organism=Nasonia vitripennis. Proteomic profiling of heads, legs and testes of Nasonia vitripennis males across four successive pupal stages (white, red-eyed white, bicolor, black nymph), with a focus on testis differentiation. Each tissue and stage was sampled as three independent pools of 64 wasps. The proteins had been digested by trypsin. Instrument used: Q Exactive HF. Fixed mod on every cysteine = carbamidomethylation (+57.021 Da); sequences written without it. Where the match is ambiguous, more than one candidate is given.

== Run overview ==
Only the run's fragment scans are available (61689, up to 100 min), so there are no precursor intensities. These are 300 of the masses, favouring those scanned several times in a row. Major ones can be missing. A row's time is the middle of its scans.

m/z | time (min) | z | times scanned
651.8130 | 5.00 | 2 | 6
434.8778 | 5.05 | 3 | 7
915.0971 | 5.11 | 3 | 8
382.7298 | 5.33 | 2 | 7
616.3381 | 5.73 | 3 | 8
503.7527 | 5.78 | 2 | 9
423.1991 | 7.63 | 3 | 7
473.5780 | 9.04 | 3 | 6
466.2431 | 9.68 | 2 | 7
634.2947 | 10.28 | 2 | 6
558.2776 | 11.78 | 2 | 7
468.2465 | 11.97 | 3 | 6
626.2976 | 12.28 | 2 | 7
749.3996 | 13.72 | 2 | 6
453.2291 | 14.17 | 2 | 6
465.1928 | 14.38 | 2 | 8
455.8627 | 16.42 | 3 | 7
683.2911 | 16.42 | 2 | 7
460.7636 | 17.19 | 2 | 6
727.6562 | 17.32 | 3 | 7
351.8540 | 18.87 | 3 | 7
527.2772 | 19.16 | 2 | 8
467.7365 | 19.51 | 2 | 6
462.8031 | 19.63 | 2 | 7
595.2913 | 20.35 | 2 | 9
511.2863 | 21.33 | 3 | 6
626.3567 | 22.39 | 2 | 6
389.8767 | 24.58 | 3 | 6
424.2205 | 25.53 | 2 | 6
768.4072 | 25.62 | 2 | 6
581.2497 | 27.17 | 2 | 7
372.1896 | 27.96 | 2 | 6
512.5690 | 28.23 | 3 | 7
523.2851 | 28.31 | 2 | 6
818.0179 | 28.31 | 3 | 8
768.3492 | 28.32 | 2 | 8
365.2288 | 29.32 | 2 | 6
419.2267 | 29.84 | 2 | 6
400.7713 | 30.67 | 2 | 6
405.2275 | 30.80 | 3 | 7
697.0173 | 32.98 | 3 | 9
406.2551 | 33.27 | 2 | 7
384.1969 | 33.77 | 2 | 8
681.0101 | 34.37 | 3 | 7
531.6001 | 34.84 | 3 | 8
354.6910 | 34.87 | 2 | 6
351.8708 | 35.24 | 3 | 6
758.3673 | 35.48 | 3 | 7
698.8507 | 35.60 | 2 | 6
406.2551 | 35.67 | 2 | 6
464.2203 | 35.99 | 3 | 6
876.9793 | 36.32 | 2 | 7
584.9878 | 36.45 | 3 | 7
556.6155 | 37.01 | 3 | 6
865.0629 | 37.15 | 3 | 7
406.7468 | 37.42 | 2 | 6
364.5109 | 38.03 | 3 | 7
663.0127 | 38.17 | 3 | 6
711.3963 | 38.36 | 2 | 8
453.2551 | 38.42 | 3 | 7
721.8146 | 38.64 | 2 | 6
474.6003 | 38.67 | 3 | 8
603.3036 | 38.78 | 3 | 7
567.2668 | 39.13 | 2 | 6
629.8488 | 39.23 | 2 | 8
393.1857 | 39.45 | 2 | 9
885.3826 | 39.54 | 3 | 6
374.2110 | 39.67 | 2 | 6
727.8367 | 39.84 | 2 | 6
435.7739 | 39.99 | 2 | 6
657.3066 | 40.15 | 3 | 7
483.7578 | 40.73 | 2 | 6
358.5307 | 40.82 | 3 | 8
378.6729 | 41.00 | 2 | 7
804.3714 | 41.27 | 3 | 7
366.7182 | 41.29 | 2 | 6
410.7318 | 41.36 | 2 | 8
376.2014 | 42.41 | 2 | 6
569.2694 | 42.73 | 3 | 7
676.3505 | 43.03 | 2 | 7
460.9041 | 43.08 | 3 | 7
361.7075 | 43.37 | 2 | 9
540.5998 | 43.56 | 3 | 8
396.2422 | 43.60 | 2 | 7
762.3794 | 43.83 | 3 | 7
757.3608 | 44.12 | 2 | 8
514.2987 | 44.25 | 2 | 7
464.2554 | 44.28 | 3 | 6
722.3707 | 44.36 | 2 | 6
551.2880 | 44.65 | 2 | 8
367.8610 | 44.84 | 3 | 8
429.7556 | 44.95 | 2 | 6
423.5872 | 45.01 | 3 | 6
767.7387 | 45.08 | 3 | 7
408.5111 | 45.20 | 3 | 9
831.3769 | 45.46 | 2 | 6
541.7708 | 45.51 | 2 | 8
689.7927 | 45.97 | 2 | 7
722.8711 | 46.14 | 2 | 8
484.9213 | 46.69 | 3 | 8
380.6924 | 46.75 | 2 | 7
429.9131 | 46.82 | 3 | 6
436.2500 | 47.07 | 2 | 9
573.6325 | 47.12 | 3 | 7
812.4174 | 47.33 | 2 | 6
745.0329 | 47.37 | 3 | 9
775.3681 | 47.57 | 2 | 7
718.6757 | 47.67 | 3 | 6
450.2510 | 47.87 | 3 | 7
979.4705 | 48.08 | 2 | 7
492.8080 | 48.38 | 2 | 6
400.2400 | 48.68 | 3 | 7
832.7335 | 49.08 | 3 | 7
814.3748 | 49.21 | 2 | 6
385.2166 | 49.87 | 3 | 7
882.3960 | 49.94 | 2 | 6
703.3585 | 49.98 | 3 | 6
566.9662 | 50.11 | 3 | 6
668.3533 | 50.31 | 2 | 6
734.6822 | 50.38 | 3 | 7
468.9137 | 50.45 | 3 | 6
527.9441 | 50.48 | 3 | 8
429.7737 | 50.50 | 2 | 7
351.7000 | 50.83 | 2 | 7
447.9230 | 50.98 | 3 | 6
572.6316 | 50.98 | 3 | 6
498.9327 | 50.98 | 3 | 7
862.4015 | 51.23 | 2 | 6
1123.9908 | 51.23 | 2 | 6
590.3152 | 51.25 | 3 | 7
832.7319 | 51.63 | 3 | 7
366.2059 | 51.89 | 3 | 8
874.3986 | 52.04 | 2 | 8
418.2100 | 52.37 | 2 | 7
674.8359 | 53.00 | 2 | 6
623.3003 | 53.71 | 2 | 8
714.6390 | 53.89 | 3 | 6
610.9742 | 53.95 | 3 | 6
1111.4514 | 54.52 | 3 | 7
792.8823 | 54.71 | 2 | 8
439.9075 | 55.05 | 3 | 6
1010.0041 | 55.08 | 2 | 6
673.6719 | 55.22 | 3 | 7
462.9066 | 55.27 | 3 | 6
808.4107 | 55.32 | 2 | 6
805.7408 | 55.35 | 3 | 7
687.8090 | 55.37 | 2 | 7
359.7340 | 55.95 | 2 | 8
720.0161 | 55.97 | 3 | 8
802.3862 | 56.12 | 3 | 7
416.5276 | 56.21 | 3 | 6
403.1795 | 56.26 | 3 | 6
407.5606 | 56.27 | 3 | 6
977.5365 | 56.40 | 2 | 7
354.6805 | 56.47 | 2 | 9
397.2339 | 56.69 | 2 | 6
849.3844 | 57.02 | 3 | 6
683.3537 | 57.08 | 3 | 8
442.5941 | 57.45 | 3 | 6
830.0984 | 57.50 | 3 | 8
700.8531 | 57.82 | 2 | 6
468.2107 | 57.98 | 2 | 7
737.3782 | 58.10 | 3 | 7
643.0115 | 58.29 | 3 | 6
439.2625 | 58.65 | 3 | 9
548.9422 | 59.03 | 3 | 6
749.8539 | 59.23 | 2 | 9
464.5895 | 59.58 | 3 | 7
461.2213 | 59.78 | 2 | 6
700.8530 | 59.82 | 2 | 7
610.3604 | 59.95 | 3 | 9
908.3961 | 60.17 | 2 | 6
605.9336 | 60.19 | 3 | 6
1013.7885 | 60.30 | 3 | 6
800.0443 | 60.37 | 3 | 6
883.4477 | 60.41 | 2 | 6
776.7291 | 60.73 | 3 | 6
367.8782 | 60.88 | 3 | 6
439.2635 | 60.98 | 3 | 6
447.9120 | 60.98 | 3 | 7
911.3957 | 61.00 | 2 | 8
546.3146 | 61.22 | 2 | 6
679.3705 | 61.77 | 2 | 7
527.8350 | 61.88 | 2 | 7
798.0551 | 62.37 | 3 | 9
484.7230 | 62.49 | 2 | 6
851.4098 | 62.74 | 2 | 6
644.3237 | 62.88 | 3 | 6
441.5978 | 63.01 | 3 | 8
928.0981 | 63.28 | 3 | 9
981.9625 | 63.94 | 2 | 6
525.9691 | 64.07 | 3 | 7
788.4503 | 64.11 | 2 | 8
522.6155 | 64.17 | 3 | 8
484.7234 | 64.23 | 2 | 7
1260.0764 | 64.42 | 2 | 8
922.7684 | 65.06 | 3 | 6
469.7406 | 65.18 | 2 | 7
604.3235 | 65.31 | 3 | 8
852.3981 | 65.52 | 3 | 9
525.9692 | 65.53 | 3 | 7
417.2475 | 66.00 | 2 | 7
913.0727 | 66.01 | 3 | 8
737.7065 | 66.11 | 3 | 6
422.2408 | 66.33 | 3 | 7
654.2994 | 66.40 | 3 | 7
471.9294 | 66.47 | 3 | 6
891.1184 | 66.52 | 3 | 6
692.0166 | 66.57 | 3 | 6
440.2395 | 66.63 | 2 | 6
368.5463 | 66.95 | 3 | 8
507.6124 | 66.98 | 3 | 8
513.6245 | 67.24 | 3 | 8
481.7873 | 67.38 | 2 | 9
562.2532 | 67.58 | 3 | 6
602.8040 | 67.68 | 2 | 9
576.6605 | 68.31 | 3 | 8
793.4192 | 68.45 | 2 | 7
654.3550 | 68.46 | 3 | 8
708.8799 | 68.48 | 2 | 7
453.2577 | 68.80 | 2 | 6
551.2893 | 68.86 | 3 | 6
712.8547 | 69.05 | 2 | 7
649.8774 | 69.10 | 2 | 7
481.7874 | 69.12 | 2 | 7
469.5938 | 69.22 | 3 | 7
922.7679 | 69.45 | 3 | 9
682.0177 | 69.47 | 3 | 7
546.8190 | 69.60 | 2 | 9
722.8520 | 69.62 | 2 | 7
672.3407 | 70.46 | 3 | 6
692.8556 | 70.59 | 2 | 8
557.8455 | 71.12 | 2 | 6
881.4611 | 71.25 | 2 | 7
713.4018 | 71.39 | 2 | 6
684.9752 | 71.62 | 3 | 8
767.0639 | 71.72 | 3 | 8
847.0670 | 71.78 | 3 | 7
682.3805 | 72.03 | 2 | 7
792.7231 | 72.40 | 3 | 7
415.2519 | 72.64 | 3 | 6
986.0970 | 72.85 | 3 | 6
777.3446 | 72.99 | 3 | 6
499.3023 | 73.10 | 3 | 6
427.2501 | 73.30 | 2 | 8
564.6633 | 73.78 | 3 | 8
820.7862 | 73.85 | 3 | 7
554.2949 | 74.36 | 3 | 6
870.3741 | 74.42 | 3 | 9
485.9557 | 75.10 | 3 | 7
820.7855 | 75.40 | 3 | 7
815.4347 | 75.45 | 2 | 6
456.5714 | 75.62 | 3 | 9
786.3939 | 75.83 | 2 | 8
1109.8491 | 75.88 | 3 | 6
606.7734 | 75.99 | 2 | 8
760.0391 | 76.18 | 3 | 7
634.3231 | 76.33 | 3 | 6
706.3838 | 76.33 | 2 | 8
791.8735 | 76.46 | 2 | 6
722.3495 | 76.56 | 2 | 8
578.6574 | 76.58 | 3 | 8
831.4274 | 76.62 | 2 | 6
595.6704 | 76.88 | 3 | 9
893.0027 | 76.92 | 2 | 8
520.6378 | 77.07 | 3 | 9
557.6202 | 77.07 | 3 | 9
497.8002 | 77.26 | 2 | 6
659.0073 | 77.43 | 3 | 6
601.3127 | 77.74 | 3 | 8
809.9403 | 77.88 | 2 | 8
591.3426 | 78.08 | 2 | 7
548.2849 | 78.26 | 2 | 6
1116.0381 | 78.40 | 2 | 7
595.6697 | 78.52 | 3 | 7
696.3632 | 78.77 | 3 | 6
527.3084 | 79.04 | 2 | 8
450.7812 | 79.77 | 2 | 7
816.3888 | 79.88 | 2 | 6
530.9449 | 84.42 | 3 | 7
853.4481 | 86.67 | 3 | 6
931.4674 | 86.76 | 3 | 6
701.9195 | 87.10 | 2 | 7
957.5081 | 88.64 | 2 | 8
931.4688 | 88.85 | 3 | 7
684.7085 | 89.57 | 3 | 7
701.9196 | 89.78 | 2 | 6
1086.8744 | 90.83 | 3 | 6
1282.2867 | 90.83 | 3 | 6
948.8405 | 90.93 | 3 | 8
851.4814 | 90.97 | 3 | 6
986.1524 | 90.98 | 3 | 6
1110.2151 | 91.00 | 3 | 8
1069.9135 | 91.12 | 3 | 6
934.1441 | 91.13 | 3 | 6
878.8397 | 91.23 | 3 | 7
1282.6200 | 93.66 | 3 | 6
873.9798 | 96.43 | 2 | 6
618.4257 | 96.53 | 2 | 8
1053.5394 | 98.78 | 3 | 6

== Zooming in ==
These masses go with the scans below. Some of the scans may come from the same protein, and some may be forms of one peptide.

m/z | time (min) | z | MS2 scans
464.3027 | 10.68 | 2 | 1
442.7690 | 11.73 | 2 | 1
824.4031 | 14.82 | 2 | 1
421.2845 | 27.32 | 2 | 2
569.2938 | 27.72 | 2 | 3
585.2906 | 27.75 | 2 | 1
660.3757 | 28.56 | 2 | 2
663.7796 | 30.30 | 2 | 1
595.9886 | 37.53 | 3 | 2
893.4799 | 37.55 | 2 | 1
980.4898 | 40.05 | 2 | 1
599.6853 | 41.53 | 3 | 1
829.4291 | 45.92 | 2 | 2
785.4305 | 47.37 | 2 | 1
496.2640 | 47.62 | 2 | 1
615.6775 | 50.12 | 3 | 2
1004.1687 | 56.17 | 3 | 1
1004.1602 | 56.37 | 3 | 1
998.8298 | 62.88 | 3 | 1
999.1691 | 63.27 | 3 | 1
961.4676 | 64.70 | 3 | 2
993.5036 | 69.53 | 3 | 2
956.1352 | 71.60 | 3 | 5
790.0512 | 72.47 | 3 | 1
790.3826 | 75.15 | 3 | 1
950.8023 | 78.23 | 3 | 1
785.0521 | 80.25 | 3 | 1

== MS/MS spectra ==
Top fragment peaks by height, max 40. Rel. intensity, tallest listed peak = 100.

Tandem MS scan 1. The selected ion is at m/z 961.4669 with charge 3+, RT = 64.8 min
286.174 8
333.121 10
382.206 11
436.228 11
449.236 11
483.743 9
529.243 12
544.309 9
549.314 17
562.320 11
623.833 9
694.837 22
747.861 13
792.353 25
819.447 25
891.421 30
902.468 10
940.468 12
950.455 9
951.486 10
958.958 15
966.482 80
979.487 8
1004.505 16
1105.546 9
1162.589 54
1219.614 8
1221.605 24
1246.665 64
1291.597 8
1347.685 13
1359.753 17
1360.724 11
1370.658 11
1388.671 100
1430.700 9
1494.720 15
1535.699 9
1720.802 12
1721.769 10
Putative IDs:
- ANLHIGNVM[Oxidation]PVGQM[Oxidation]PEGTIVCNLEEK, probability 0.99
Protein: Large ribosomal subunit protein uL2 (100118050, K7IWL3)
Ion assignments:
- y12, 1388.67
- b9, 966.48
- b11, 1162.59
- y7, 891.42
- y6, 792.35
- b8, 819.45
- y12 2+, 694.84
- b5, 549.31
- y8, 1004.51
- b14, 1494.72
- y17 2+, 958.96
- b14 2+, 747.86
- b13, 1347.69
- b16, 1720.80
- internal-PVGQM[Oxidation], 529.24
- b4, 436.23
- internal-PVGQ, 382.21
- y12-H2O, 1370.66
- internal-GQM[Oxidation], 333.12
- b9 2+, 483.74
- y17-NH3 2+, 950.46
- y9, 1105.55
- y13, 1535.70
- b12, 1219.61
- y11, 1291.60

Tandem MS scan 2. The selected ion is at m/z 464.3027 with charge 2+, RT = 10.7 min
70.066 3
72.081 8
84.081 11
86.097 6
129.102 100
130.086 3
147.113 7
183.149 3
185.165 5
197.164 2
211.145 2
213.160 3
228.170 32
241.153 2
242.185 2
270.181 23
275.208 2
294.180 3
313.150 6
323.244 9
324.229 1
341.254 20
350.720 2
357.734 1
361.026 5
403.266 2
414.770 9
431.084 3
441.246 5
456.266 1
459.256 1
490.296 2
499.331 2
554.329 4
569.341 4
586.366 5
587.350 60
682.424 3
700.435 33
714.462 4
Putative IDs:
- VKLPSGAKK, probability 0.99
Protein: Large ribosomal subunit protein uL2 (100118050, K7IWL3)
Ion assignments:
- y1-H2O, 129.10
- y6, 587.35
- y7, 700.44
- b2, 228.17
- b3, 341.25
- imm K-NH3, 84.08
- y8 2+, 414.77
- b3-H2O, 323.24
- imm V, 72.08
- y1, 147.11
- imm L/I, 86.10
- internal-PSGA, 313.15
- internal-PSGAK, 441.25
- y6-H2O, 569.34
- imm P, 70.07
- y1-NH3, 130.09
- y6 2+, 294.18
- y7-H2O, 682.42
- y2, 275.21
- y5, 490.30
- internal-KL, 242.19
- b2-NH3, 211.15
- y4, 403.27
- y7 2+, 350.72
- b3-NH3, 324.23

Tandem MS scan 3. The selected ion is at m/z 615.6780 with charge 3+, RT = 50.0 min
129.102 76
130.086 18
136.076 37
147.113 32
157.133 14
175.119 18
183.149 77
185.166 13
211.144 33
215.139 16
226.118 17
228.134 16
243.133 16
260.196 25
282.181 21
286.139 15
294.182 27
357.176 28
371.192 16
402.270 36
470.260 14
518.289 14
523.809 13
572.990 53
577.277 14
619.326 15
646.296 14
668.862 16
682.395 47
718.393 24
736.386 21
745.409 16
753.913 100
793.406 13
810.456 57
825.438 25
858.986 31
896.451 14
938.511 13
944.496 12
Putative IDs:
- GAPLAVVHFRDPYKFK, probability 0.99
Protein: Large ribosomal subunit protein uL2 (100118050, K7IWL3)
Ion assignments:
- y12 2+, 753.91
- internal-PL-CO, 183.15
- y1-H2O, 129.10
- y13 2+, 810.46
- y14 3+, 572.99
- y5, 682.40
- imm Y, 136.08
- internal-PL, 211.14
- y1, 147.11
- y14 2+, 858.99
- y2, 294.18
- y11 2+, 718.39
- internal-APL, 282.18
- y1-NH3, 130.09
- b3, 226.12
- y10 2+, 668.86
- y12-NH3 2+, 745.41
- y9 2+, 619.33

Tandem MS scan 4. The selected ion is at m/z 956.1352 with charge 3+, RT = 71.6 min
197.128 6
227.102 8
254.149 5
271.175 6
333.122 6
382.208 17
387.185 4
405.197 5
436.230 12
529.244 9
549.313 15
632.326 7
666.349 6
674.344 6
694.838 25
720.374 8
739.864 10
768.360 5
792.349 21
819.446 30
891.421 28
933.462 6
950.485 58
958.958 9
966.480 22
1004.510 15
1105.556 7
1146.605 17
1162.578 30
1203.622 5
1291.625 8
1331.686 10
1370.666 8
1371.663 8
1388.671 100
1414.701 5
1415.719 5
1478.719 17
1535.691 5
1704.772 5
Compared with scan 1, this peptide measures about 16.00 Da lighter. The peaks in common include that scan's y7, y8, y9, y11, y12, y12 2+, y13 and y17 2+. Shifted by that mass: that scan's b9 to 950.49, b11 to 1146.61, b12 to 1203.62, b13 to 1331.69, b14 to 1478.72.
Putative IDs:
- ANLHIGNVMPVGQM[Oxidation]PEGTIVCNLEEK, probability 0.99
Protein: Large ribosomal subunit protein uL2 (100118050, K7IWL3)
Ion assignments:
- y12, 1388.67
- b9, 950.49
- b8, 819.45
- y10, 1162.58
- y7, 891.42
- y12 2+, 694.84
- y6, 792.35
- b11, 1146.61
- internal-PVGQ, 382.21
- b14, 1478.72
- y8, 1004.51
- b5, 549.31
- b4, 436.23
- b14 2+, 739.86
- b13, 1331.69
- y17 2+, 958.96
- internal-PVGQM[Oxidation], 529.24
- y12-H2O isotope, 1371.66
- y11, 1291.63
- internal-PE, 227.10
- y12-H2O, 1370.67
- b7, 720.37
- y9, 1105.56
- y5, 632.33
- b9-NH3, 933.46
- internal-GQM[Oxidation], 333.12
- a3, 271.18
- internal-PV, 197.13
- b13 2+, 666.35
- b12, 1203.62
- y13 2+, 768.36
- y3, 405.20
- internal-PVG, 254.15
- y13, 1535.69
- y3-H2O, 387.19

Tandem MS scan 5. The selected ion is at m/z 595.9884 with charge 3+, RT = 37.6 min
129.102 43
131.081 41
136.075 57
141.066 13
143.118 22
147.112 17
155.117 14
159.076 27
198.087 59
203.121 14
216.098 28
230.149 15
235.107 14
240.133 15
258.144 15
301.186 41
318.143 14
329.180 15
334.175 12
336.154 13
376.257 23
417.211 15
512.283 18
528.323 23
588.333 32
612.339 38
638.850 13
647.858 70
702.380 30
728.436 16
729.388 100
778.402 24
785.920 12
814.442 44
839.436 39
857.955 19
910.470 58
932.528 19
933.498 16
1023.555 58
Putative IDs:
- ASGLYATVIAHNPDTKK, probability 0.99
Protein: Large ribosomal subunit protein uL2 (100118050, K7IWL3)
Ion assignments:
- y13 2+, 729.39
- y12 2+, 647.86
- b3-H2O, 198.09
- y8, 910.47
- y9, 1023.56
- imm Y, 136.08
- y15 2+, 814.44
- y1-H2O, 129.10
- a4, 301.19
- a2, 131.08
- y7, 839.44
- y11 2+, 612.34
- y5, 588.33
- y6, 702.38
- b3, 216.10
- b2, 159.08
- y3, 376.26
- y16 2+, 857.96
- y9 2+, 512.28
- y1, 147.11
- internal-SGL-H2O, 240.13
- b4, 329.18
- internal-SGL, 258.14
- internal-TK, 230.15
- internal-YA, 235.11
- internal-YAT-H2O, 318.14
- y12-H2O 2+, 638.85
- internal-YAT, 336.15
- b2-H2O, 141.07
- internal-GLY, 334.18

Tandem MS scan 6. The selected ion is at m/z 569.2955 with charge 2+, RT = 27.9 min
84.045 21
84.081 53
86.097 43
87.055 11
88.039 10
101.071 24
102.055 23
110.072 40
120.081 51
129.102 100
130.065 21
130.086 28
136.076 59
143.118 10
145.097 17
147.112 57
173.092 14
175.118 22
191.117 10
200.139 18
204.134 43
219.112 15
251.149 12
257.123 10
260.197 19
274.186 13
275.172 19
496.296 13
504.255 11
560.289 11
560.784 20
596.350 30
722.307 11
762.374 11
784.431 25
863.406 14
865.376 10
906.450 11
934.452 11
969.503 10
Putative IDs:
- RFNTGWTAGK, probability 0.90
Protein: Uncharacterized protein (100115743, A0A7M7LIW5)
Ion assignments:
- y1-H2O, 129.10
- y1, 147.11
- imm K-NH3, 84.08
- imm F, 120.08
- y2, 204.13
- y1-NH3, 130.09
- precursor-NH3 2+, 560.78
- y3, 275.17
- b7, 863.41
- b8, 934.45
- b6, 762.37
- imm N, 87.06
- precursor-H2O 2+, 560.29

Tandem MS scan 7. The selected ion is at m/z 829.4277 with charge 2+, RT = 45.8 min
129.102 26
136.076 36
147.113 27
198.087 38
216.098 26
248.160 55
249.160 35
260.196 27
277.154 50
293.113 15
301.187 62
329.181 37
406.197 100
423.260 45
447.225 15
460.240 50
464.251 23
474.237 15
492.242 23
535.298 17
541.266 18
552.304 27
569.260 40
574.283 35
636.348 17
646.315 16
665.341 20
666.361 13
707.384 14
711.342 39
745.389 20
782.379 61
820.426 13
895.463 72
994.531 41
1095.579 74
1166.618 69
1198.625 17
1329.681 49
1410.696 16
Compared with scan 5, this peptide measures about 128.10 Da lighter. Shared peaks include that scan's b3, b4 and y1. Moved by the same mass: scan 5's y3 to 248.16 (y2 here), y5 to 460.24 (y4 here), y6 to 574.28 (y5 here), y7 to 711.34 (y6 here), y8 to 782.38 (y7 here).
Putative IDs:
- ASGLYATVIAHNPDTK, probability 0.99
Protein: Large ribosomal subunit protein uL2 (100118050, K7IWL3)
Ion assignments:
- y10, 1095.58
- y8, 895.46
- y11, 1166.62
- a4, 301.19
- y7, 782.38
- y2, 248.16
- y4, 460.24
- internal-LY, 277.15
- y12, 1329.68
- y9, 994.53
- y6, 711.34
- b3-H2O, 198.09
- b4, 329.18
- imm Y, 136.08
- internal-LY-CO, 249.16
- y5, 574.28
- y1, 147.11
- b3, 216.10
- y1-H2O, 129.10
- a5, 464.25
- b5, 492.24
- b8-H2O, 745.39
- y12 2+, 665.34
- b12, 1198.63
- b7-H2O, 646.32
- b14, 1410.70
- b5-H2O, 474.24
- precursor-H2O 2+, 820.43

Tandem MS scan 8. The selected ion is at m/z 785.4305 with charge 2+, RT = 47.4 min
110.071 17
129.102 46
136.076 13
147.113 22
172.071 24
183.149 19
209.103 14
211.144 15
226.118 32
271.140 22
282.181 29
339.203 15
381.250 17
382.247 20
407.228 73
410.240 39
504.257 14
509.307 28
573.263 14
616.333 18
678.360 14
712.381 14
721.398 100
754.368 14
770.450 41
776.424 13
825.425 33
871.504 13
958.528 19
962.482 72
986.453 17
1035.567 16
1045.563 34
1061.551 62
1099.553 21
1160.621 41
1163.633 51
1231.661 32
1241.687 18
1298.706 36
Against scan 3, this peptide measures about 275.17 Da lighter. The peaks in common include scan 3's b3 and y1. Moved by the same mass, divided by the ion's charge: scan 3's y5 to 407.23 (y3 here), y12 2+ to 616.33 (y10 2+ here), y14 2+ to 721.40 (y12 2+ here).
Putative IDs:
- GAPLAVVHFRDPYK, probability 0.99
Protein: Large ribosomal subunit protein uL2 (100118050, K7IWL3)
Ion assignments:
- y12 2+, 721.40
- y3, 407.23
- y7, 962.48
- y8, 1061.55
- b11, 1163.63
- y1-H2O, 129.10
- y9, 1160.62
- b5, 410.24
- y6, 825.43
- y10, 1231.66
- b3, 226.12
- internal-APL, 282.18
- b6, 509.31
- y1, 147.11
- a5, 382.25
- internal-PL-CO, 183.15
- y10 2+, 616.33
- imm H, 110.07
- internal-PLAV, 381.25
- b4, 339.20
- internal-PL, 211.14
- b13 2+, 712.38
- y5, 678.36
- imm Y, 136.08
- precursor-H2O 2+, 776.42

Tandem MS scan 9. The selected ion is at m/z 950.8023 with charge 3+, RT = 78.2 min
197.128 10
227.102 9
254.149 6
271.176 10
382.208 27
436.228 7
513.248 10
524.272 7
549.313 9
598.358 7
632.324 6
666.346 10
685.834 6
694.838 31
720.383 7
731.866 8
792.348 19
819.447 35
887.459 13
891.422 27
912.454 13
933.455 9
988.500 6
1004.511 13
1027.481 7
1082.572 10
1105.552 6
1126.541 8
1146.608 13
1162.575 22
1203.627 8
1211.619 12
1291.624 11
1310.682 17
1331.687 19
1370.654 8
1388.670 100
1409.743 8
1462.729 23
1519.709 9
Against scan 4, this peptide measures about 16.00 Da lighter. The peaks in common include that scan's y6, y7, y8, y9, y10, y11, y12 and y12 2+. Shifted by that mass, divided by the ion's charge: scan 4's b14 to 1462.73, b14 2+ to 731.87, y13 to 1519.71.
Putative IDs:
- ANLHIGNVMPVGQMPEGTIVCNLEEK, probability 0.99
Protein: Large ribosomal subunit protein uL2 (100118050, K7IWL3)
Ion assignments:
- y12, 1388.67
- b8, 819.45
- y12 2+, 694.84
- y7, 891.42
- internal-PVGQ, 382.21
- b14, 1462.73
- y10, 1162.58
- y6, 792.35
- b13, 1331.69
- b11, 1146.61
- y8, 1004.51
- y11, 1291.62
- a3, 271.18
- b13 2+, 666.35
- internal-PV, 197.13
- internal-PVGQM, 513.25
- b5, 549.31
- y13, 1519.71
- internal-PE, 227.10
- b9-NH3, 933.46
- y12-H2O, 1370.65
- b12, 1203.63
- b14 2+, 731.87
- b4, 436.23
- b7, 720.38
- b10 2+, 524.27
- internal-PVG, 254.15
- y12-H2O 2+, 685.83
- y9, 1105.55
- y5, 632.32
Apparently also in the isolation window: AGAEYVVESTGVFTTIEK [z=2] - y10 1082.57, y11 1211.62, y12 1310.68, y13 1409.74

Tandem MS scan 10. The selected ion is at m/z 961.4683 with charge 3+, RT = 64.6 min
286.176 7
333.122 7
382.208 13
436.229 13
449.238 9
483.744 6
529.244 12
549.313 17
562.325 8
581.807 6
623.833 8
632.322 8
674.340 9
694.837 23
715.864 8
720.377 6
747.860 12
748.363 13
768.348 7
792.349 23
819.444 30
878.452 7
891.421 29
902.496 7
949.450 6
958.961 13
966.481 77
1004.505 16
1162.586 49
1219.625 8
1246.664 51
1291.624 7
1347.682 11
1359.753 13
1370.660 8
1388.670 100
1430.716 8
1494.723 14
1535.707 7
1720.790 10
Same precursor as scan 1 and at about the same time. The peaks in common include that scan's y6, y7, y8, y11, y12, y12 2+, y13 and y17 2+.
Putative IDs:
- ANLHIGNVM[Oxidation]PVGQM[Oxidation]PEGTIVCNLEEK, probability 0.99
Protein: Large ribosomal subunit protein uL2 (100118050, K7IWL3)
Ion assignments:
- y12, 1388.67
- b9, 966.48
- b8, 819.44
- y7, 891.42
- y12 2+, 694.84
- y6, 792.35
- b5, 549.31
- y8, 1004.51
- b14, 1494.72
- b4, 436.23
- y17 2+, 958.96
- internal-PVGQ, 382.21
- b14 2+ isotope, 748.36
- b14 2+, 747.86
- internal-PVGQM[Oxidation], 529.24
- b13, 1347.68
- b16, 1720.79
- b13 2+, 674.34
- b12, 1219.63
- y12-H2O, 1370.66
- b14-CH4SO, 1430.72
- y5, 632.32
- internal-GQM[Oxidation], 333.12
- y13 2+, 768.35
- y13, 1535.71
- y11, 1291.62
- b11 2+, 581.81
- b9 2+, 483.74
- b7, 720.38
- b9-NH3, 949.45

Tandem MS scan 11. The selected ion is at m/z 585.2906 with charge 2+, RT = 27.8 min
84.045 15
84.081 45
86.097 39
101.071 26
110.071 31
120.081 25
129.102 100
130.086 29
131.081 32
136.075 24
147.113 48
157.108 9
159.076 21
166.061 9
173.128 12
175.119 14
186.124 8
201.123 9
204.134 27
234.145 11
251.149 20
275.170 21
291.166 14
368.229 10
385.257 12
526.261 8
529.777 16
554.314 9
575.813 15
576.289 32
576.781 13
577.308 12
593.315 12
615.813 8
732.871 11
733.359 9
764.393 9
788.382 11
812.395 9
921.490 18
Putative IDs:
- RFNTGW[Dioxidation]TAGK, probability 0.40
- another sequence or form, probability 0.60
Protein: Uncharacterized protein (100115743, A0A7M7LIW5), if the peptide is right
Ion assignments:
- y1-H2O, 129.10
- y1, 147.11
- imm K-NH3, 84.08
- b5, 576.29
- y1-NH3, 130.09
- y2, 204.13
- imm F, 120.08
- y3, 275.17
- precursor-NH3 2+, 576.78
- y2-H2O, 186.12

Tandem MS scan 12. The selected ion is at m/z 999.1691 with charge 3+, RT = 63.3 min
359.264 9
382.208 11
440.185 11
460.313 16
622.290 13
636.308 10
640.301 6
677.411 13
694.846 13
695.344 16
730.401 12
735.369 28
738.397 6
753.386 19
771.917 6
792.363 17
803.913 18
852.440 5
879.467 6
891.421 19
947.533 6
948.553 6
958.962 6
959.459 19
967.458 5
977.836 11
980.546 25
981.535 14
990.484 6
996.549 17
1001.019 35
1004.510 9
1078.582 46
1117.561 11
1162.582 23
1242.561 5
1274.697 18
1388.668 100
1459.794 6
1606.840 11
Putative IDs:
- KANLHIGNVMPVGQM[Oxidation]PEGTIVCNLEEK picked at isotope +1, probability 0.90
Protein: Large ribosomal subunit protein uL2 (100118050, K7IWL3)
Ion assignments:
- y12, 1388.67
- b10, 1078.58
- y10, 1162.58
- y17 2+ isotope, 959.46
- y7, 891.42
- b15 2+, 803.91
- b12, 1274.70
- y6, 792.36
- y12 2+ isotope, 695.34
- b6, 677.41
- y12 2+, 694.85
- b14 2+, 730.40
- b15, 1606.84
- internal-PVGQ, 382.21
- y8, 1004.51
- b9, 947.53
- y17 2+, 958.96
- b14, 1459.79
- b16 2+, 852.44

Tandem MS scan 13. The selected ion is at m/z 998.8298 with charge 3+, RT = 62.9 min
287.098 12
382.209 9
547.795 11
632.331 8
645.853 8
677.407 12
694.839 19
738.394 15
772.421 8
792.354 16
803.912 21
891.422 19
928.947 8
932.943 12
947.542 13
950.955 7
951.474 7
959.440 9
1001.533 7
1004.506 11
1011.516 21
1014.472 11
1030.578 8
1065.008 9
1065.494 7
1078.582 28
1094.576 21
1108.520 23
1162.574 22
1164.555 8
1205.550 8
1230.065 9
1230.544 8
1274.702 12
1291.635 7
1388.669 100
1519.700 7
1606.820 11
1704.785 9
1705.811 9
Compared with scan 10, the neutral mass is about 112.08 Da heavier. Shared peaks include that scan's y6, y7, y8, y12 and y12 2+. Moved by the same mass, divided by the ion's charge: scan 10's b14 to 1606.82 (b15 here), b14 2+ to 803.91 (b15 2+ here).
Putative IDs:
- KANLHIGNVM[Oxidation]PVGQMPEGTIVCNLEEK, probability 0.90
Protein: Large ribosomal subunit protein uL2 (100118050, K7IWL3)
Ion assignments:
- y12, 1388.67
- y10, 1162.57
- b15 2+, 803.91
- b10, 1094.58
- y7, 891.42
- y12 2+, 694.84
- y6, 792.35
- b14 2+, 738.39
- b9, 947.54
- b6, 677.41
- b10 2+, 547.80
- b15, 1606.82
- y8, 1004.51
- y15, 1704.79
- internal-PVGQ, 382.21
- y19-H2O 2+, 1065.01
- b10-CH4SO, 1030.58
- b12 2+, 645.85
- y17 2+, 950.96
- y13, 1519.70
- y19-NH3 2+, 1065.49

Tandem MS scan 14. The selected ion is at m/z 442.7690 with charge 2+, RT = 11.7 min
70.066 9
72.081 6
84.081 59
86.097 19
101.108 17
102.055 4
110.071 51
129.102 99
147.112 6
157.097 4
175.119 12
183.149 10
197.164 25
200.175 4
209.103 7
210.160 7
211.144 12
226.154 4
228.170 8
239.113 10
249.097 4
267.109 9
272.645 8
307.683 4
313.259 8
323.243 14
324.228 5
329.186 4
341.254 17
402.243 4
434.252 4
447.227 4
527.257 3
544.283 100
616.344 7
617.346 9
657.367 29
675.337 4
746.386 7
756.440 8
Putative IDs:
- KVIPSANR, probability 0.99
Protein: Large ribosomal subunit protein uL2 (100118050, K7IWL3)
Ion assignments:
- y5, 544.28
- imm K-NH3, 84.08
- y6, 657.37
- imm L/I, 86.10
- b3, 341.25
- a1, 101.11
- b3-H2O, 323.24
- y1, 175.12
- b2-NH3, 211.14
- imm P, 70.07
- b2, 228.17
- y7, 756.44
- a3, 313.26
- y5 2+, 272.65
- b2-H2O, 210.16
- imm V, 72.08
- b3-NH3, 324.23
- precursor-NH3 2+, 434.25
- y6 2+, 329.19
- a2, 200.18
- y4, 447.23
- y5-NH3, 527.26

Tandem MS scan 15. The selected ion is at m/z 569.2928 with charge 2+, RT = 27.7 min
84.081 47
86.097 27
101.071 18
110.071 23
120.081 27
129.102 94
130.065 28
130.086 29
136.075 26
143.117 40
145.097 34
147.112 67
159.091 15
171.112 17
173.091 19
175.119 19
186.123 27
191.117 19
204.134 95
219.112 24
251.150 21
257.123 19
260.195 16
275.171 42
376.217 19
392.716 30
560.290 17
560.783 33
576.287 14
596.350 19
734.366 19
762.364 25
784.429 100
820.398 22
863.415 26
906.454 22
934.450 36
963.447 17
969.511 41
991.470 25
Same precursor as scan 6 and at about the same time. The peaks in common include that scan's b6, b7, b8, y1, y2 and y3.
Putative IDs:
- RFNTGWTAGK, probability 0.99
Protein: Uncharacterized protein (100115743, A0A7M7LIW5)
Ion assignments:
- y2, 204.13
- y1-H2O, 129.10
- y1, 147.11
- imm K-NH3, 84.08
- y3, 275.17
- b8, 934.45
- precursor-NH3 2+, 560.78
- y1-NH3, 130.09
- imm F, 120.08
- y2-H2O, 186.12
- b7, 863.42
- b6, 762.36
- b9, 991.47
- a8, 906.45
- a6, 734.37
- y4, 376.22
- precursor-H2O 2+, 560.29
- imm W, 159.09
- b5, 576.29

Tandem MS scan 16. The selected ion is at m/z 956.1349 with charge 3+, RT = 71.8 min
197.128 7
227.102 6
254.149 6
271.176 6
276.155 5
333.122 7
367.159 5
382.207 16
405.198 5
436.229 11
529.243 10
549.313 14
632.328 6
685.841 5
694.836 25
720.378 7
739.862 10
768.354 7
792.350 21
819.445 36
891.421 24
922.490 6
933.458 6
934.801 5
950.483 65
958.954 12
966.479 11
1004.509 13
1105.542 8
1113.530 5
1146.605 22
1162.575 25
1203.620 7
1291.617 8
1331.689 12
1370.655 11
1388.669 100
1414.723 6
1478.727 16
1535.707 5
Same precursor as scan 4 and at about the same time. Shared peaks include that scan's y9, y10, y11, y12, y12 2+, y13, y13 2+ and y17 2+.
Putative IDs:
- ANLHIGNVMPVGQM[Oxidation]PEGTIVCNLEEK, probability 0.99
Protein: Large ribosomal subunit protein uL2 (100118050, K7IWL3)
Ion assignments:
- y12, 1388.67
- b9, 950.48
- b8, 819.45
- y12 2+, 694.84
- y10, 1162.58
- y7, 891.42
- b11, 1146.61
- y6, 792.35
- b14, 1478.73
- internal-PVGQ, 382.21
- b5, 549.31
- y8, 1004.51
- y17 2+, 958.95
- b13, 1331.69
- y12-H2O, 1370.66
- b4, 436.23
- b14 2+, 739.86
- internal-PVGQM[Oxidation], 529.24
- y9, 1105.54
- y11, 1291.62
- b12, 1203.62
- internal-PV, 197.13
- b7, 720.38
- internal-GQM[Oxidation], 333.12
- y13 2+, 768.35
- internal-PE, 227.10
- a3, 271.18
- y5, 632.33
- b9-NH3, 933.46
- a9, 922.49
- b14-CH4SO, 1414.72
- internal-PVG, 254.15
- y3, 405.20
- y2, 276.16
- y13, 1535.71
- y12-H2O 2+, 685.84
- precursor-CH4SO 3+, 934.80

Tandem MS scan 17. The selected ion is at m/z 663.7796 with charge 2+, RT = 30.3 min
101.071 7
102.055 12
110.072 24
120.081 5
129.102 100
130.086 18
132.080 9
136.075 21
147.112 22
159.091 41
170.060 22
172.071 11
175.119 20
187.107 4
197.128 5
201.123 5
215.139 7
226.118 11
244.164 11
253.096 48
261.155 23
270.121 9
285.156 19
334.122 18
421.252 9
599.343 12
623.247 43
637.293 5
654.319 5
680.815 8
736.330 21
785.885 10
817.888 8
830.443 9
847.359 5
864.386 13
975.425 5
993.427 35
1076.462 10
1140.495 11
Putative IDs:
- WM[Oxidation]EQISCDNK, probability 0.99
Protein: Uncharacterized protein (100115743, A0A7M7LIW5)
Ion assignments:
- y1-H2O, 129.10
- y5, 623.25
- imm W, 159.09
- y8, 993.43
- y2, 261.16
- y1, 147.11
- y6, 736.33
- y1-NH3, 130.09
- b2, 334.12
- y7, 864.39
- imm E, 102.06
- y9-CH4SO, 1076.46
- b2-CH4SO, 270.12
- imm Q, 101.07
- y8-H2O, 975.43
- y7-NH3, 847.36

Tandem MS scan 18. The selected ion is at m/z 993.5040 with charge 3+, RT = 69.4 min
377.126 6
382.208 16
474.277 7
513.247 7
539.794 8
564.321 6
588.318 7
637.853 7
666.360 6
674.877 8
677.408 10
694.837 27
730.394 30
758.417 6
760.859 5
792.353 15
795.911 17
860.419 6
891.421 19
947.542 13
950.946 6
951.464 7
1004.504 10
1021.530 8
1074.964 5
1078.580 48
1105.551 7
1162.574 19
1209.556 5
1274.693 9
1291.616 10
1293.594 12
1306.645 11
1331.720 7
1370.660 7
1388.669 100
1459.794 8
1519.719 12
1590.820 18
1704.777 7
Against scan 13, this peptide measures about 15.98 Da lighter. The peaks in common include that scan's y6, y7, y8, y10, y12, y12 2+, y13 and y15. Shifted by that mass, divided by the ion's charge: that scan's b10 to 1078.58, b10 2+ to 539.79, b12 2+ to 637.85, b14 2+ to 730.39, b15 to 1590.82.
Putative IDs:
- KANLHIGNVMPVGQMPEGTIVCNLEEK, probability 0.99
Protein: Large ribosomal subunit protein uL2 (100118050, K7IWL3)
Ion assignments:
- y12, 1388.67
- b10, 1078.58
- b14 2+, 730.39
- y12 2+, 694.84
- y7, 891.42
- y10, 1162.57
- b15, 1590.82
- b15 2+, 795.91
- internal-PVGQ, 382.21
- y6, 792.35
- b9, 947.54
- y13, 1519.72
- y11, 1291.62
- y8, 1004.50
- b6, 677.41
- b12, 1274.69
- b10 2+, 539.79
- y15, 1704.78
- y12-H2O, 1370.66
- internal-PVGQM, 513.25
- b11 2+, 588.32
- b12 2+, 637.85
- b13, 1331.72
- y9, 1105.55
- b9 2+, 474.28
- b5, 564.32
- b13 2+, 666.36

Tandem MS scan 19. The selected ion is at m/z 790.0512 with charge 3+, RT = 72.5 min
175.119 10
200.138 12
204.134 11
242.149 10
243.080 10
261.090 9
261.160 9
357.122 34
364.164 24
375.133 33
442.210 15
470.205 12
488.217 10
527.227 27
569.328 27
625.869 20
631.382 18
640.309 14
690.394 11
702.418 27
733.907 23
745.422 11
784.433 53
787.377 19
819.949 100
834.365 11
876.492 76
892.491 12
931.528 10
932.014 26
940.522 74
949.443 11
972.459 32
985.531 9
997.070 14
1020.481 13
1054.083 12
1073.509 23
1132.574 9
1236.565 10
Putative IDs:
- KELFIAPEGM[Oxidation]YTGQFLYCGK, probability 0.99
Protein: Large ribosomal subunit protein uL2 (100118050, K7IWL3)
Ion assignments:
- y8, 972.46
- b6, 702.42
- y4, 527.23
- y3, 364.16
- y9, 1073.51
- y6, 787.38
- b5, 631.38
- y5, 640.31
- y2, 204.13
- y10, 1236.57
- b9, 985.53
- b10, 1132.57

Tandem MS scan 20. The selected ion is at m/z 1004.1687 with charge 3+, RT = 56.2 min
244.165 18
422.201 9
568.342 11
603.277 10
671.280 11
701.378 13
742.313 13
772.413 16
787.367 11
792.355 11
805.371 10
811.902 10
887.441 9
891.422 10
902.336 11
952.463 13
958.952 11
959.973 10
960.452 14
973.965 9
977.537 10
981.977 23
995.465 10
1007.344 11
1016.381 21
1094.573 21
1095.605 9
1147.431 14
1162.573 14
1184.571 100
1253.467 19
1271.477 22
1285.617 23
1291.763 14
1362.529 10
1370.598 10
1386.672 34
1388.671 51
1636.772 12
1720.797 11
Compared with scan 13, this peptide measures about 16.02 Da heavier. Shared peaks include that scan's b10, y6, y7, y10 and y12. Shifted by that mass, divided by the ion's charge: scan 13's b15 2+ to 811.90, y15 to 1720.80, y17 2+ to 958.95.
Putative IDs:
- KANLHIGNVM[Oxidation]PVGQM[Oxidation]PEGTIVCNLEEK, probability 0.60
- another sequence or form, probability 0.40
Protein: Large ribosomal subunit protein uL2 (100118050, K7IWL3), if the peptide is right
Ion assignments:
- y12, 1388.67
- b10, 1094.57
- y10, 1162.57
- y15, 1720.80
- y6, 792.36
- y17 2+, 958.95
- y7, 891.42
- b15 2+, 811.90
- b19-NH3 2+, 995.47
Apparently also in the isolation window: EIQSYTTPAEDAPAGVMAR [z=2] - y7 701.38, y8 772.41, y9 887.44, y12 1184.57, y13 1285.62, y14 1386.67

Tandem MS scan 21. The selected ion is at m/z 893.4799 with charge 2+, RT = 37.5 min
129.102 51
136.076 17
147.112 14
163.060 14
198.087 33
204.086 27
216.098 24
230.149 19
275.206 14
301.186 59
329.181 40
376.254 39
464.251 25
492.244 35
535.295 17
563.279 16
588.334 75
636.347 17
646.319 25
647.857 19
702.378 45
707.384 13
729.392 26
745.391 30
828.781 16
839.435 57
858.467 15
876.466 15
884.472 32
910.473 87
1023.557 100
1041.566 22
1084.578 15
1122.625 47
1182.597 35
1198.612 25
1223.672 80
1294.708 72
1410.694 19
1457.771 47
The same neutral mass as scan 5, at another charge and at about the same time. Shared peaks include scan 5's y3, y5, y6, y7, y8, y9, y12 2+ and y13 2+.
Putative IDs:
- ASGLYATVIAHNPDTKK, probability 0.99
Protein: Large ribosomal subunit protein uL2 (100118050, K7IWL3)
Ion assignments:
- y9, 1023.56
- y8, 910.47
- y11, 1223.67
- y5, 588.33
- y12, 1294.71
- a4, 301.19
- y7, 839.44
- y1-H2O, 129.10
- y13, 1457.77
- y10, 1122.63
- y6, 702.38
- b4, 329.18
- y3, 376.25
- b5, 492.24
- b3-H2O, 198.09
- precursor-H2O 2+, 884.47
- b8-H2O, 745.39
- y13 2+, 729.39
- b7-H2O, 646.32
- b12, 1198.61
- a5, 464.25
- b3, 216.10
- y12 2+, 647.86
- b14, 1410.69
- internal-TK, 230.15
- imm Y, 136.08
- b6, 563.28
- b11, 1084.58
- b9-H2O, 858.47
- y1, 147.11
- y2, 275.21

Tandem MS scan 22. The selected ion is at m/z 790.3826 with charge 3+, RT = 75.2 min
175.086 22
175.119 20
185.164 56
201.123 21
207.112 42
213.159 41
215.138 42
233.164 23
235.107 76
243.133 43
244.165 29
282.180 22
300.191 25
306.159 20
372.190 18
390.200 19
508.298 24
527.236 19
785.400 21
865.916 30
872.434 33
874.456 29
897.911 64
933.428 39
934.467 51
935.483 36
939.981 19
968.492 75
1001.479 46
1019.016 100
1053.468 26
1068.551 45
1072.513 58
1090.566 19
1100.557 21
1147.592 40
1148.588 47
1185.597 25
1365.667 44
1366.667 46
Putative IDs:
- ELFIAPEGM[Oxidation]YTGQFLYCGKK picked at isotope +1, probability 0.90
Protein: Large ribosomal subunit protein uL2 (100118050, K7IWL3)
Ion assignments:
- y15 2+, 897.91
- b2, 243.13
- a2, 215.14
- y16 2+, 933.43
- y15-CH4SO 2+, 865.92
- y9, 1100.56
- b3, 390.20
- b3-H2O, 372.19

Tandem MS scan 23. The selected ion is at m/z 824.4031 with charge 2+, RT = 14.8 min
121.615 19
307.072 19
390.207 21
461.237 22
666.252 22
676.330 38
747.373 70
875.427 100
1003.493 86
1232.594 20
Putative IDs:
- ISTNTQQQANTANTR, probability 0.90
Protein: HDAg domain-containing protein (A0A7M7G373)
Ion assignments:
- y8, 875.43
- y9, 1003.49
- y7, 747.37
- y6, 676.33
- y3, 390.21
- y11, 1232.59

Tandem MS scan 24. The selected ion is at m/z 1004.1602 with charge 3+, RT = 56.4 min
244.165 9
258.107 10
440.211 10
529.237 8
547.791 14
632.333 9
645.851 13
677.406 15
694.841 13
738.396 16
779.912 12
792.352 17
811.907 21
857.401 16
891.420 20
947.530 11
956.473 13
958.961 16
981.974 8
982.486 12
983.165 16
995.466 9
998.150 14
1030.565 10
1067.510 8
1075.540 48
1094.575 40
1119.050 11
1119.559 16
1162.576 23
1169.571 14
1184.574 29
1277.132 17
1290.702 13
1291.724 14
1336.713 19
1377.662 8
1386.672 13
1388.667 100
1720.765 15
Against scan 13, this peptide measures about 15.99 Da heavier. The peaks in common include that scan's b10 2+, b12 2+, b14 2+, y6, y7, y10, y12 and y12 2+. Shifted by that mass, divided by the ion's charge: scan 13's b15 2+ to 811.91, y15 to 1720.77, y17 2+ to 958.96.
Putative IDs:
- KANLHIGNVM[Oxidation]PVGQM[Oxidation]PEGTIVCNLEEK, probability 0.90
Protein: Large ribosomal subunit protein uL2 (100118050, K7IWL3)
Ion assignments:
- y12, 1388.67
- b10, 1094.58
- y10, 1162.58
- b15 2+, 811.91
- y7, 891.42
- y6, 792.35
- b14 2+, 738.40
- y17 2+, 958.96
- y15, 1720.77
- b6, 677.41
- b10 2+, 547.79
- precursor-H2O 3+, 998.15
- b12, 1290.70
- y12 2+, 694.84
- b12 2+, 645.85
- b9, 947.53
- y5, 632.33
- b19-NH3 2+, 995.47

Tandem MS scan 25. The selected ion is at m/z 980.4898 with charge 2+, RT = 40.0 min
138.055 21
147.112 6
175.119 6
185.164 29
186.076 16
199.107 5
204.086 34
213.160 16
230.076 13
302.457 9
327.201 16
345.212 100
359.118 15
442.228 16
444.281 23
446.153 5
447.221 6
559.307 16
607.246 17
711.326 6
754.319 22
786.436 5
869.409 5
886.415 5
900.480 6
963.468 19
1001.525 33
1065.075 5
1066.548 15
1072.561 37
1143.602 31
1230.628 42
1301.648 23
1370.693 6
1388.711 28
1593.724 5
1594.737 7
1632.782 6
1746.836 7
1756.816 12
Putative IDs:
- IVNDESASAATNQVDVPTK picked at isotope +1, probability 0.99
Protein: HDAg domain-containing protein (A0A7M7G373)
Ion assignments:
- y3, 345.21
- y12, 1230.63
- y10, 1072.56
- y9, 1001.53
- y11, 1143.60
- a2, 185.16
- y14, 1388.71
- y13, 1301.65
- y4, 444.28
- b3, 327.20
- b4, 442.23
- y5, 559.31
- b2, 213.16
- internal-NDE, 359.12
- internal-ND, 230.08
- y17, 1746.84
- y8, 900.48
- y1, 147.11
- y14-H2O, 1370.69
- y16, 1632.78
- b7-H2O, 711.33
- internal-NDES, 446.15
- b9-H2O, 869.41
- internal-PT, 199.11
- y7, 786.44

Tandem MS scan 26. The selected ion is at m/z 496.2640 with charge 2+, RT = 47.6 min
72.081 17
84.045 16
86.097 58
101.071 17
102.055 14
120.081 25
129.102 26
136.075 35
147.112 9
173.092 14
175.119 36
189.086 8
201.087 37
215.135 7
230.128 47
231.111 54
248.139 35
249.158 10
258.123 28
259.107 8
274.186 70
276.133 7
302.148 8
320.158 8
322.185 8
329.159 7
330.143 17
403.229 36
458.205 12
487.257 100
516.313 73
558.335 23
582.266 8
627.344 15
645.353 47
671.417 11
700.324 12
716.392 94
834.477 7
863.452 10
Putative IDs:
- QFAELEVR, probability 0.99
Protein: Uncharacterized protein (100115743, A0A7M7LIW5)
Ion assignments:
- precursor-H2O 2+, 487.26
- y6, 716.39
- y4, 516.31
- y2, 274.19
- imm L/I, 86.10
- y5, 645.35
- internal-AE, 201.09
- y3, 403.23
- y1, 175.12
- a2, 248.14
- b2-H2O, 258.12
- imm F, 120.08
- imm V, 72.08
- b3-NH3, 330.14
- a1, 101.07
- imm E-H2O, 84.05
- y5-H2O, 627.34
- imm E, 102.06
- internal-AE-CO, 173.09
- b6-H2O, 700.32
- b4-H2O, 458.21
- y7, 863.45
- b2-NH3, 259.11
- b2, 276.13
- b3-H2O, 329.16
Apparently also in the isolation window: GVYIVNVAR [z=2] - b3 320.16, y5 558.34, y6 671.42, y7 834.48

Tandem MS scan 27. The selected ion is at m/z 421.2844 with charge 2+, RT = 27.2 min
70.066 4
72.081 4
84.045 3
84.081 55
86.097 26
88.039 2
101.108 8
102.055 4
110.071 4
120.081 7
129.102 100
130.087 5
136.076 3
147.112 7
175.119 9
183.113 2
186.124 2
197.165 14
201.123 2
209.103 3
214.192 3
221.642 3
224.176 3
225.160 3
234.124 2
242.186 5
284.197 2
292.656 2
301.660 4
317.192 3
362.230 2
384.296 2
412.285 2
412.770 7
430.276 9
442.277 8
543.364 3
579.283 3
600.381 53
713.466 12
Putative IDs:
- KIGLIAAR, probability 0.99
Protein: Large ribosomal subunit protein uL2 (100118050, K7IWL3)
Ion assignments:
- imm K-NH3, 84.08
- y6, 600.38
- imm L/I, 86.10
- y7, 713.47
- y4, 430.28
- y1, 175.12
- a1, 101.11
- precursor-NH3 2+, 412.77
- b2, 242.19
- y3, 317.19
- a2, 214.19
- b2-H2O, 224.18
- y5, 543.36
- b2-NH3, 225.16
- internal-IGL, 284.20

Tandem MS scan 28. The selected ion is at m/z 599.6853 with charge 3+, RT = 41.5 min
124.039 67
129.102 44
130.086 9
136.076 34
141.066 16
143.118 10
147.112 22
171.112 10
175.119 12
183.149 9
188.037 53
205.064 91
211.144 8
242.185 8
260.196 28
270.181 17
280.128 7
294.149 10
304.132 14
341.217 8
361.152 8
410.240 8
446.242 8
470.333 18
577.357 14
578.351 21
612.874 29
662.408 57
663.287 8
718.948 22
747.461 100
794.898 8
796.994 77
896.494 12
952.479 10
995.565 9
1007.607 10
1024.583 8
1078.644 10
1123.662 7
Putative IDs:
- GM[Oxidation]VGIVAGGGRIDKPILK, probability 0.99
Protein: Large ribosomal subunit protein uL2 (100118050, K7IWL3)
Ion assignments:
- y15 2+, 747.46
- b2, 205.06
- y16 2+, 796.99
- y13 2+, 662.41
- y1-H2O, 129.10
- y12 2+, 612.87
- y2, 260.20
- y14 2+, 718.95
- y1, 147.11
- precursor-CH4SO 3+, 578.35
- y4, 470.33
- internal-VGI, 270.18
- b2-CH4SO, 141.07
- y11 2+, 577.36
- b3, 304.13
- internal-GI-CO, 143.12
- internal-GI, 171.11
- internal-PI-CO, 183.15
- y1-NH3, 130.09
- internal-GIVA, 341.22
- internal-PI, 211.14
- y2-H2O, 242.19
- b5-CH4SO, 410.24
- b4, 361.15

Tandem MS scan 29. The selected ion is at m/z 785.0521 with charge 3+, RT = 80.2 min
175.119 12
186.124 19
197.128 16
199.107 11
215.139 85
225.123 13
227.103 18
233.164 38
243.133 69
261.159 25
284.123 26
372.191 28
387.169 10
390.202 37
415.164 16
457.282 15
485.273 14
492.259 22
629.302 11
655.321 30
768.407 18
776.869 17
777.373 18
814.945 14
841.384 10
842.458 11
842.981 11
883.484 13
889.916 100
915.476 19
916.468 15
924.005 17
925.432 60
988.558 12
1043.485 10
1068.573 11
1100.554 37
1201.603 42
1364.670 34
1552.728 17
Putative IDs:
- ELFIAPEGMYTGQFLYCGKK picked at isotope +1, probability 0.99
Protein: Large ribosomal subunit protein uL2 (100118050, K7IWL3)
Ion assignments:
- y15 2+, 889.92
- a2, 215.14
- b2, 243.13
- y16 2+, 925.43
- y10, 1201.60
- internal-LF-CO, 233.16
- b3, 390.20
- y9, 1100.55
- y11, 1364.67
- y5, 655.32
- b3-H2O, 372.19
- internal-PEG, 284.12
- internal-LF, 261.16
- y4, 492.26
- internal-GK, 186.12
- y7, 915.48
- y13 2+ isotope, 777.37
- internal-PE, 227.10
- y6, 768.41
- y13, 1552.73
- y13 2+, 776.87
- internal-PEGM, 415.16
- b4-H2O, 485.27
- b2-H2O, 225.12
- internal-PE-CO, 199.11
- y14 2+, 841.38

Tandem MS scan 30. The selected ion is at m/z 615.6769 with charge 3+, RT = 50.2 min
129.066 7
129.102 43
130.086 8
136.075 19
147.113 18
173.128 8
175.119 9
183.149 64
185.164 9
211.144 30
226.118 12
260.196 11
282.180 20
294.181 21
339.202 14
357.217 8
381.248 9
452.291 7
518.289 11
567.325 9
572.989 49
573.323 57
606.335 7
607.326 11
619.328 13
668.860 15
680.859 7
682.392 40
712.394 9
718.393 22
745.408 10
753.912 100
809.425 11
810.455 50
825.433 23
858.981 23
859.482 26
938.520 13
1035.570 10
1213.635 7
Same precursor as scan 3 and at about the same time. Shared peaks include that scan's y5, y9 2+, y10 2+, y11 2+, y12 2+, y13 2+, y14 2+ and y14 3+.
Putative IDs:
- GAPLAVVHFRDPYKFK, probability 0.99
Protein: Large ribosomal subunit protein uL2 (100118050, K7IWL3)
Ion assignments:
- y12 2+, 753.91
- internal-PL-CO, 183.15
- y14 3+ isotope, 573.32
- y13 2+, 810.46
- y14 3+, 572.99
- y1-H2O, 129.10
- y5, 682.39
- internal-PL, 211.14
- y14 2+ isotope, 859.48
- y14 2+, 858.98
- y11 2+, 718.39
- y2, 294.18
- internal-APL, 282.18
- imm Y, 136.08
- y1, 147.11
- y10 2+, 668.86
- b4, 339.20
- y9 2+, 619.33
- b3, 226.12
- y4-H2O, 567.33
- internal-PLAV, 381.25
- y1-NH3, 130.09
- b2, 129.07

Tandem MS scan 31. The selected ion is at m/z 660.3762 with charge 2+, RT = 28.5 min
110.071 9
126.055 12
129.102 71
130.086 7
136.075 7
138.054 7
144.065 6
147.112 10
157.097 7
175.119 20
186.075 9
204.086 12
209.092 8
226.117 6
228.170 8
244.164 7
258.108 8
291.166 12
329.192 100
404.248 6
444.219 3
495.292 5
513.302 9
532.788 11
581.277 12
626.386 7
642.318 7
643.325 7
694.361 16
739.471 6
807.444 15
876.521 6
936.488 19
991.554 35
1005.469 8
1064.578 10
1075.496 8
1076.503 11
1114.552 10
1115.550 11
Putative IDs:
- GVVKEIIHDPGR, probability 0.99
Protein: Large ribosomal subunit protein uL2 (100118050, K7IWL3)
Ion assignments:
- y3, 329.19
- a2, 129.10
- b9, 991.55
- y1, 175.12
- y8, 936.49
- y6, 694.36
- y7, 807.44
- y5, 581.28
- y9, 1064.58
- imm H, 110.07
- b5, 513.30
- a3, 228.17
- b6, 626.39
- b2, 157.10
- b7, 739.47
- b8, 876.52
- b5-H2O, 495.29
- y4, 444.22

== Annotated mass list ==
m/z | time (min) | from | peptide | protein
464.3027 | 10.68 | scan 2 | VKLPSGAKK | Large ribosomal subunit protein uL2 (K7IWL3)
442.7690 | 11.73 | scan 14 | KVIPSANR | Large ribosomal subunit protein uL2 (K7IWL3)
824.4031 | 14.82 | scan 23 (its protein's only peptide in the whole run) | ISTNTQQQANTANTR | HDAg domain-containing protein (A0A7M7G373) (rests on one peptide)
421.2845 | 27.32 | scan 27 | KIGLIAAR | Large ribosomal subunit protein uL2 (K7IWL3)
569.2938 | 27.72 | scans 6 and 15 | RFNTGWTAGK | Uncharacterized protein (A0A7M7LIW5)
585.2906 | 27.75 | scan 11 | RFNTGW[Dioxidation]TAGK (only a guess) | Uncharacterized protein (A0A7M7LIW5), if the peptide is right
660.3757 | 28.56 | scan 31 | GVVKEIIHDPGR | Large ribosomal subunit protein uL2 (K7IWL3)
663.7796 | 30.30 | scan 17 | WM[Oxidation]EQISCDNK | Uncharacterized protein (A0A7M7LIW5)
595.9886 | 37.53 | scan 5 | ASGLYATVIAHNPDTKK | Large ribosomal subunit protein uL2 (K7IWL3)
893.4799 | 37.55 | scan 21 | ASGLYATVIAHNPDTKK | Large ribosomal subunit protein uL2 (K7IWL3)
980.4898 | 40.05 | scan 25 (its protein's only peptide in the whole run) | IVNDESASAATNQVDVPTK picked at isotope +1 | HDAg domain-containing protein (A0A7M7G373) (rests on one peptide)
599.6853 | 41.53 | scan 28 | GM[Oxidation]VGIVAGGGRIDKPILK | Large ribosomal subunit protein uL2 (K7IWL3)
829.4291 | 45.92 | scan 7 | ASGLYATVIAHNPDTK | Large ribosomal subunit protein uL2 (K7IWL3)
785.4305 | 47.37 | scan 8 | GAPLAVVHFRDPYK | Large ribosomal subunit protein uL2 (K7IWL3)
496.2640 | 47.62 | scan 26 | QFAELEVR | Uncharacterized protein (A0A7M7LIW5)
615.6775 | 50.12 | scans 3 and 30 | GAPLAVVHFRDPYKFK | Large ribosomal subunit protein uL2 (K7IWL3)
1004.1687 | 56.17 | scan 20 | KANLHIGNVM[Oxidation]PVGQM[Oxidation]PEGTIVCNLEEK (uncertain) | Large ribosomal subunit protein uL2 (K7IWL3), if the peptide is right
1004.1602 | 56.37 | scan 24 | KANLHIGNVM[Oxidation]PVGQM[Oxidation]PEGTIVCNLEEK | Large ribosomal subunit protein uL2 (K7IWL3)
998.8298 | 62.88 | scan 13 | KANLHIGNVM[Oxidation]PVGQMPEGTIVCNLEEK | Large ribosomal subunit protein uL2 (K7IWL3)
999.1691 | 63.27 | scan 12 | KANLHIGNVMPVGQM[Oxidation]PEGTIVCNLEEK picked at isotope +1 | Large ribosomal subunit protein uL2 (K7IWL3)
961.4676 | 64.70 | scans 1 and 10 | ANLHIGNVM[Oxidation]PVGQM[Oxidation]PEGTIVCNLEEK | Large ribosomal subunit protein uL2 (K7IWL3)
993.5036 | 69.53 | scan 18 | KANLHIGNVMPVGQMPEGTIVCNLEEK | Large ribosomal subunit protein uL2 (K7IWL3)
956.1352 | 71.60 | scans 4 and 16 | ANLHIGNVMPVGQM[Oxidation]PEGTIVCNLEEK | Large ribosomal subunit protein uL2 (K7IWL3)
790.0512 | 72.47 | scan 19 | KELFIAPEGM[Oxidation]YTGQFLYCGK | Large ribosomal subunit protein uL2 (K7IWL3)
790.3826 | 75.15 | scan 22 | ELFIAPEGM[Oxidation]YTGQFLYCGKK picked at isotope +1 | Large ribosomal subunit protein uL2 (K7IWL3)
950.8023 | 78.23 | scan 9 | ANLHIGNVMPVGQMPEGTIVCNLEEK | Large ribosomal subunit protein uL2 (K7IWL3)
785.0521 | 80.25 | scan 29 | ELFIAPEGMYTGQFLYCGKK picked at isotope +1 | Large ribosomal subunit protein uL2 (K7IWL3)

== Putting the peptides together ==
- Scans 1, 2, 3, 4, 5, 7, 8, 9, 10, 12, 13, 14, 16, 18, 19, 21, 22, 24, 27, 28, 29, 30 and 31: 13 peptides of Large ribosomal subunit protein uL2 (100118050, K7IWL3). These scans cover residues 43-70, 73-119, 129-145, 148-181 and 234-241 of its 257 residues. Scan 20 may belong here too.
- Scans 6, 15, 17 and 26: 3 peptides of Uncharacterized protein (100115743, A0A7M7LIW5). These scans cover residues 350-359 and 383-400 of its 413 residues. Scan 11 may belong here too.
- Scans 23 and 25: 2 peptides of HDAg domain-containing protein (A0A7M7G373). These scans cover residues 400-414 and 509-527 of its 527 residues.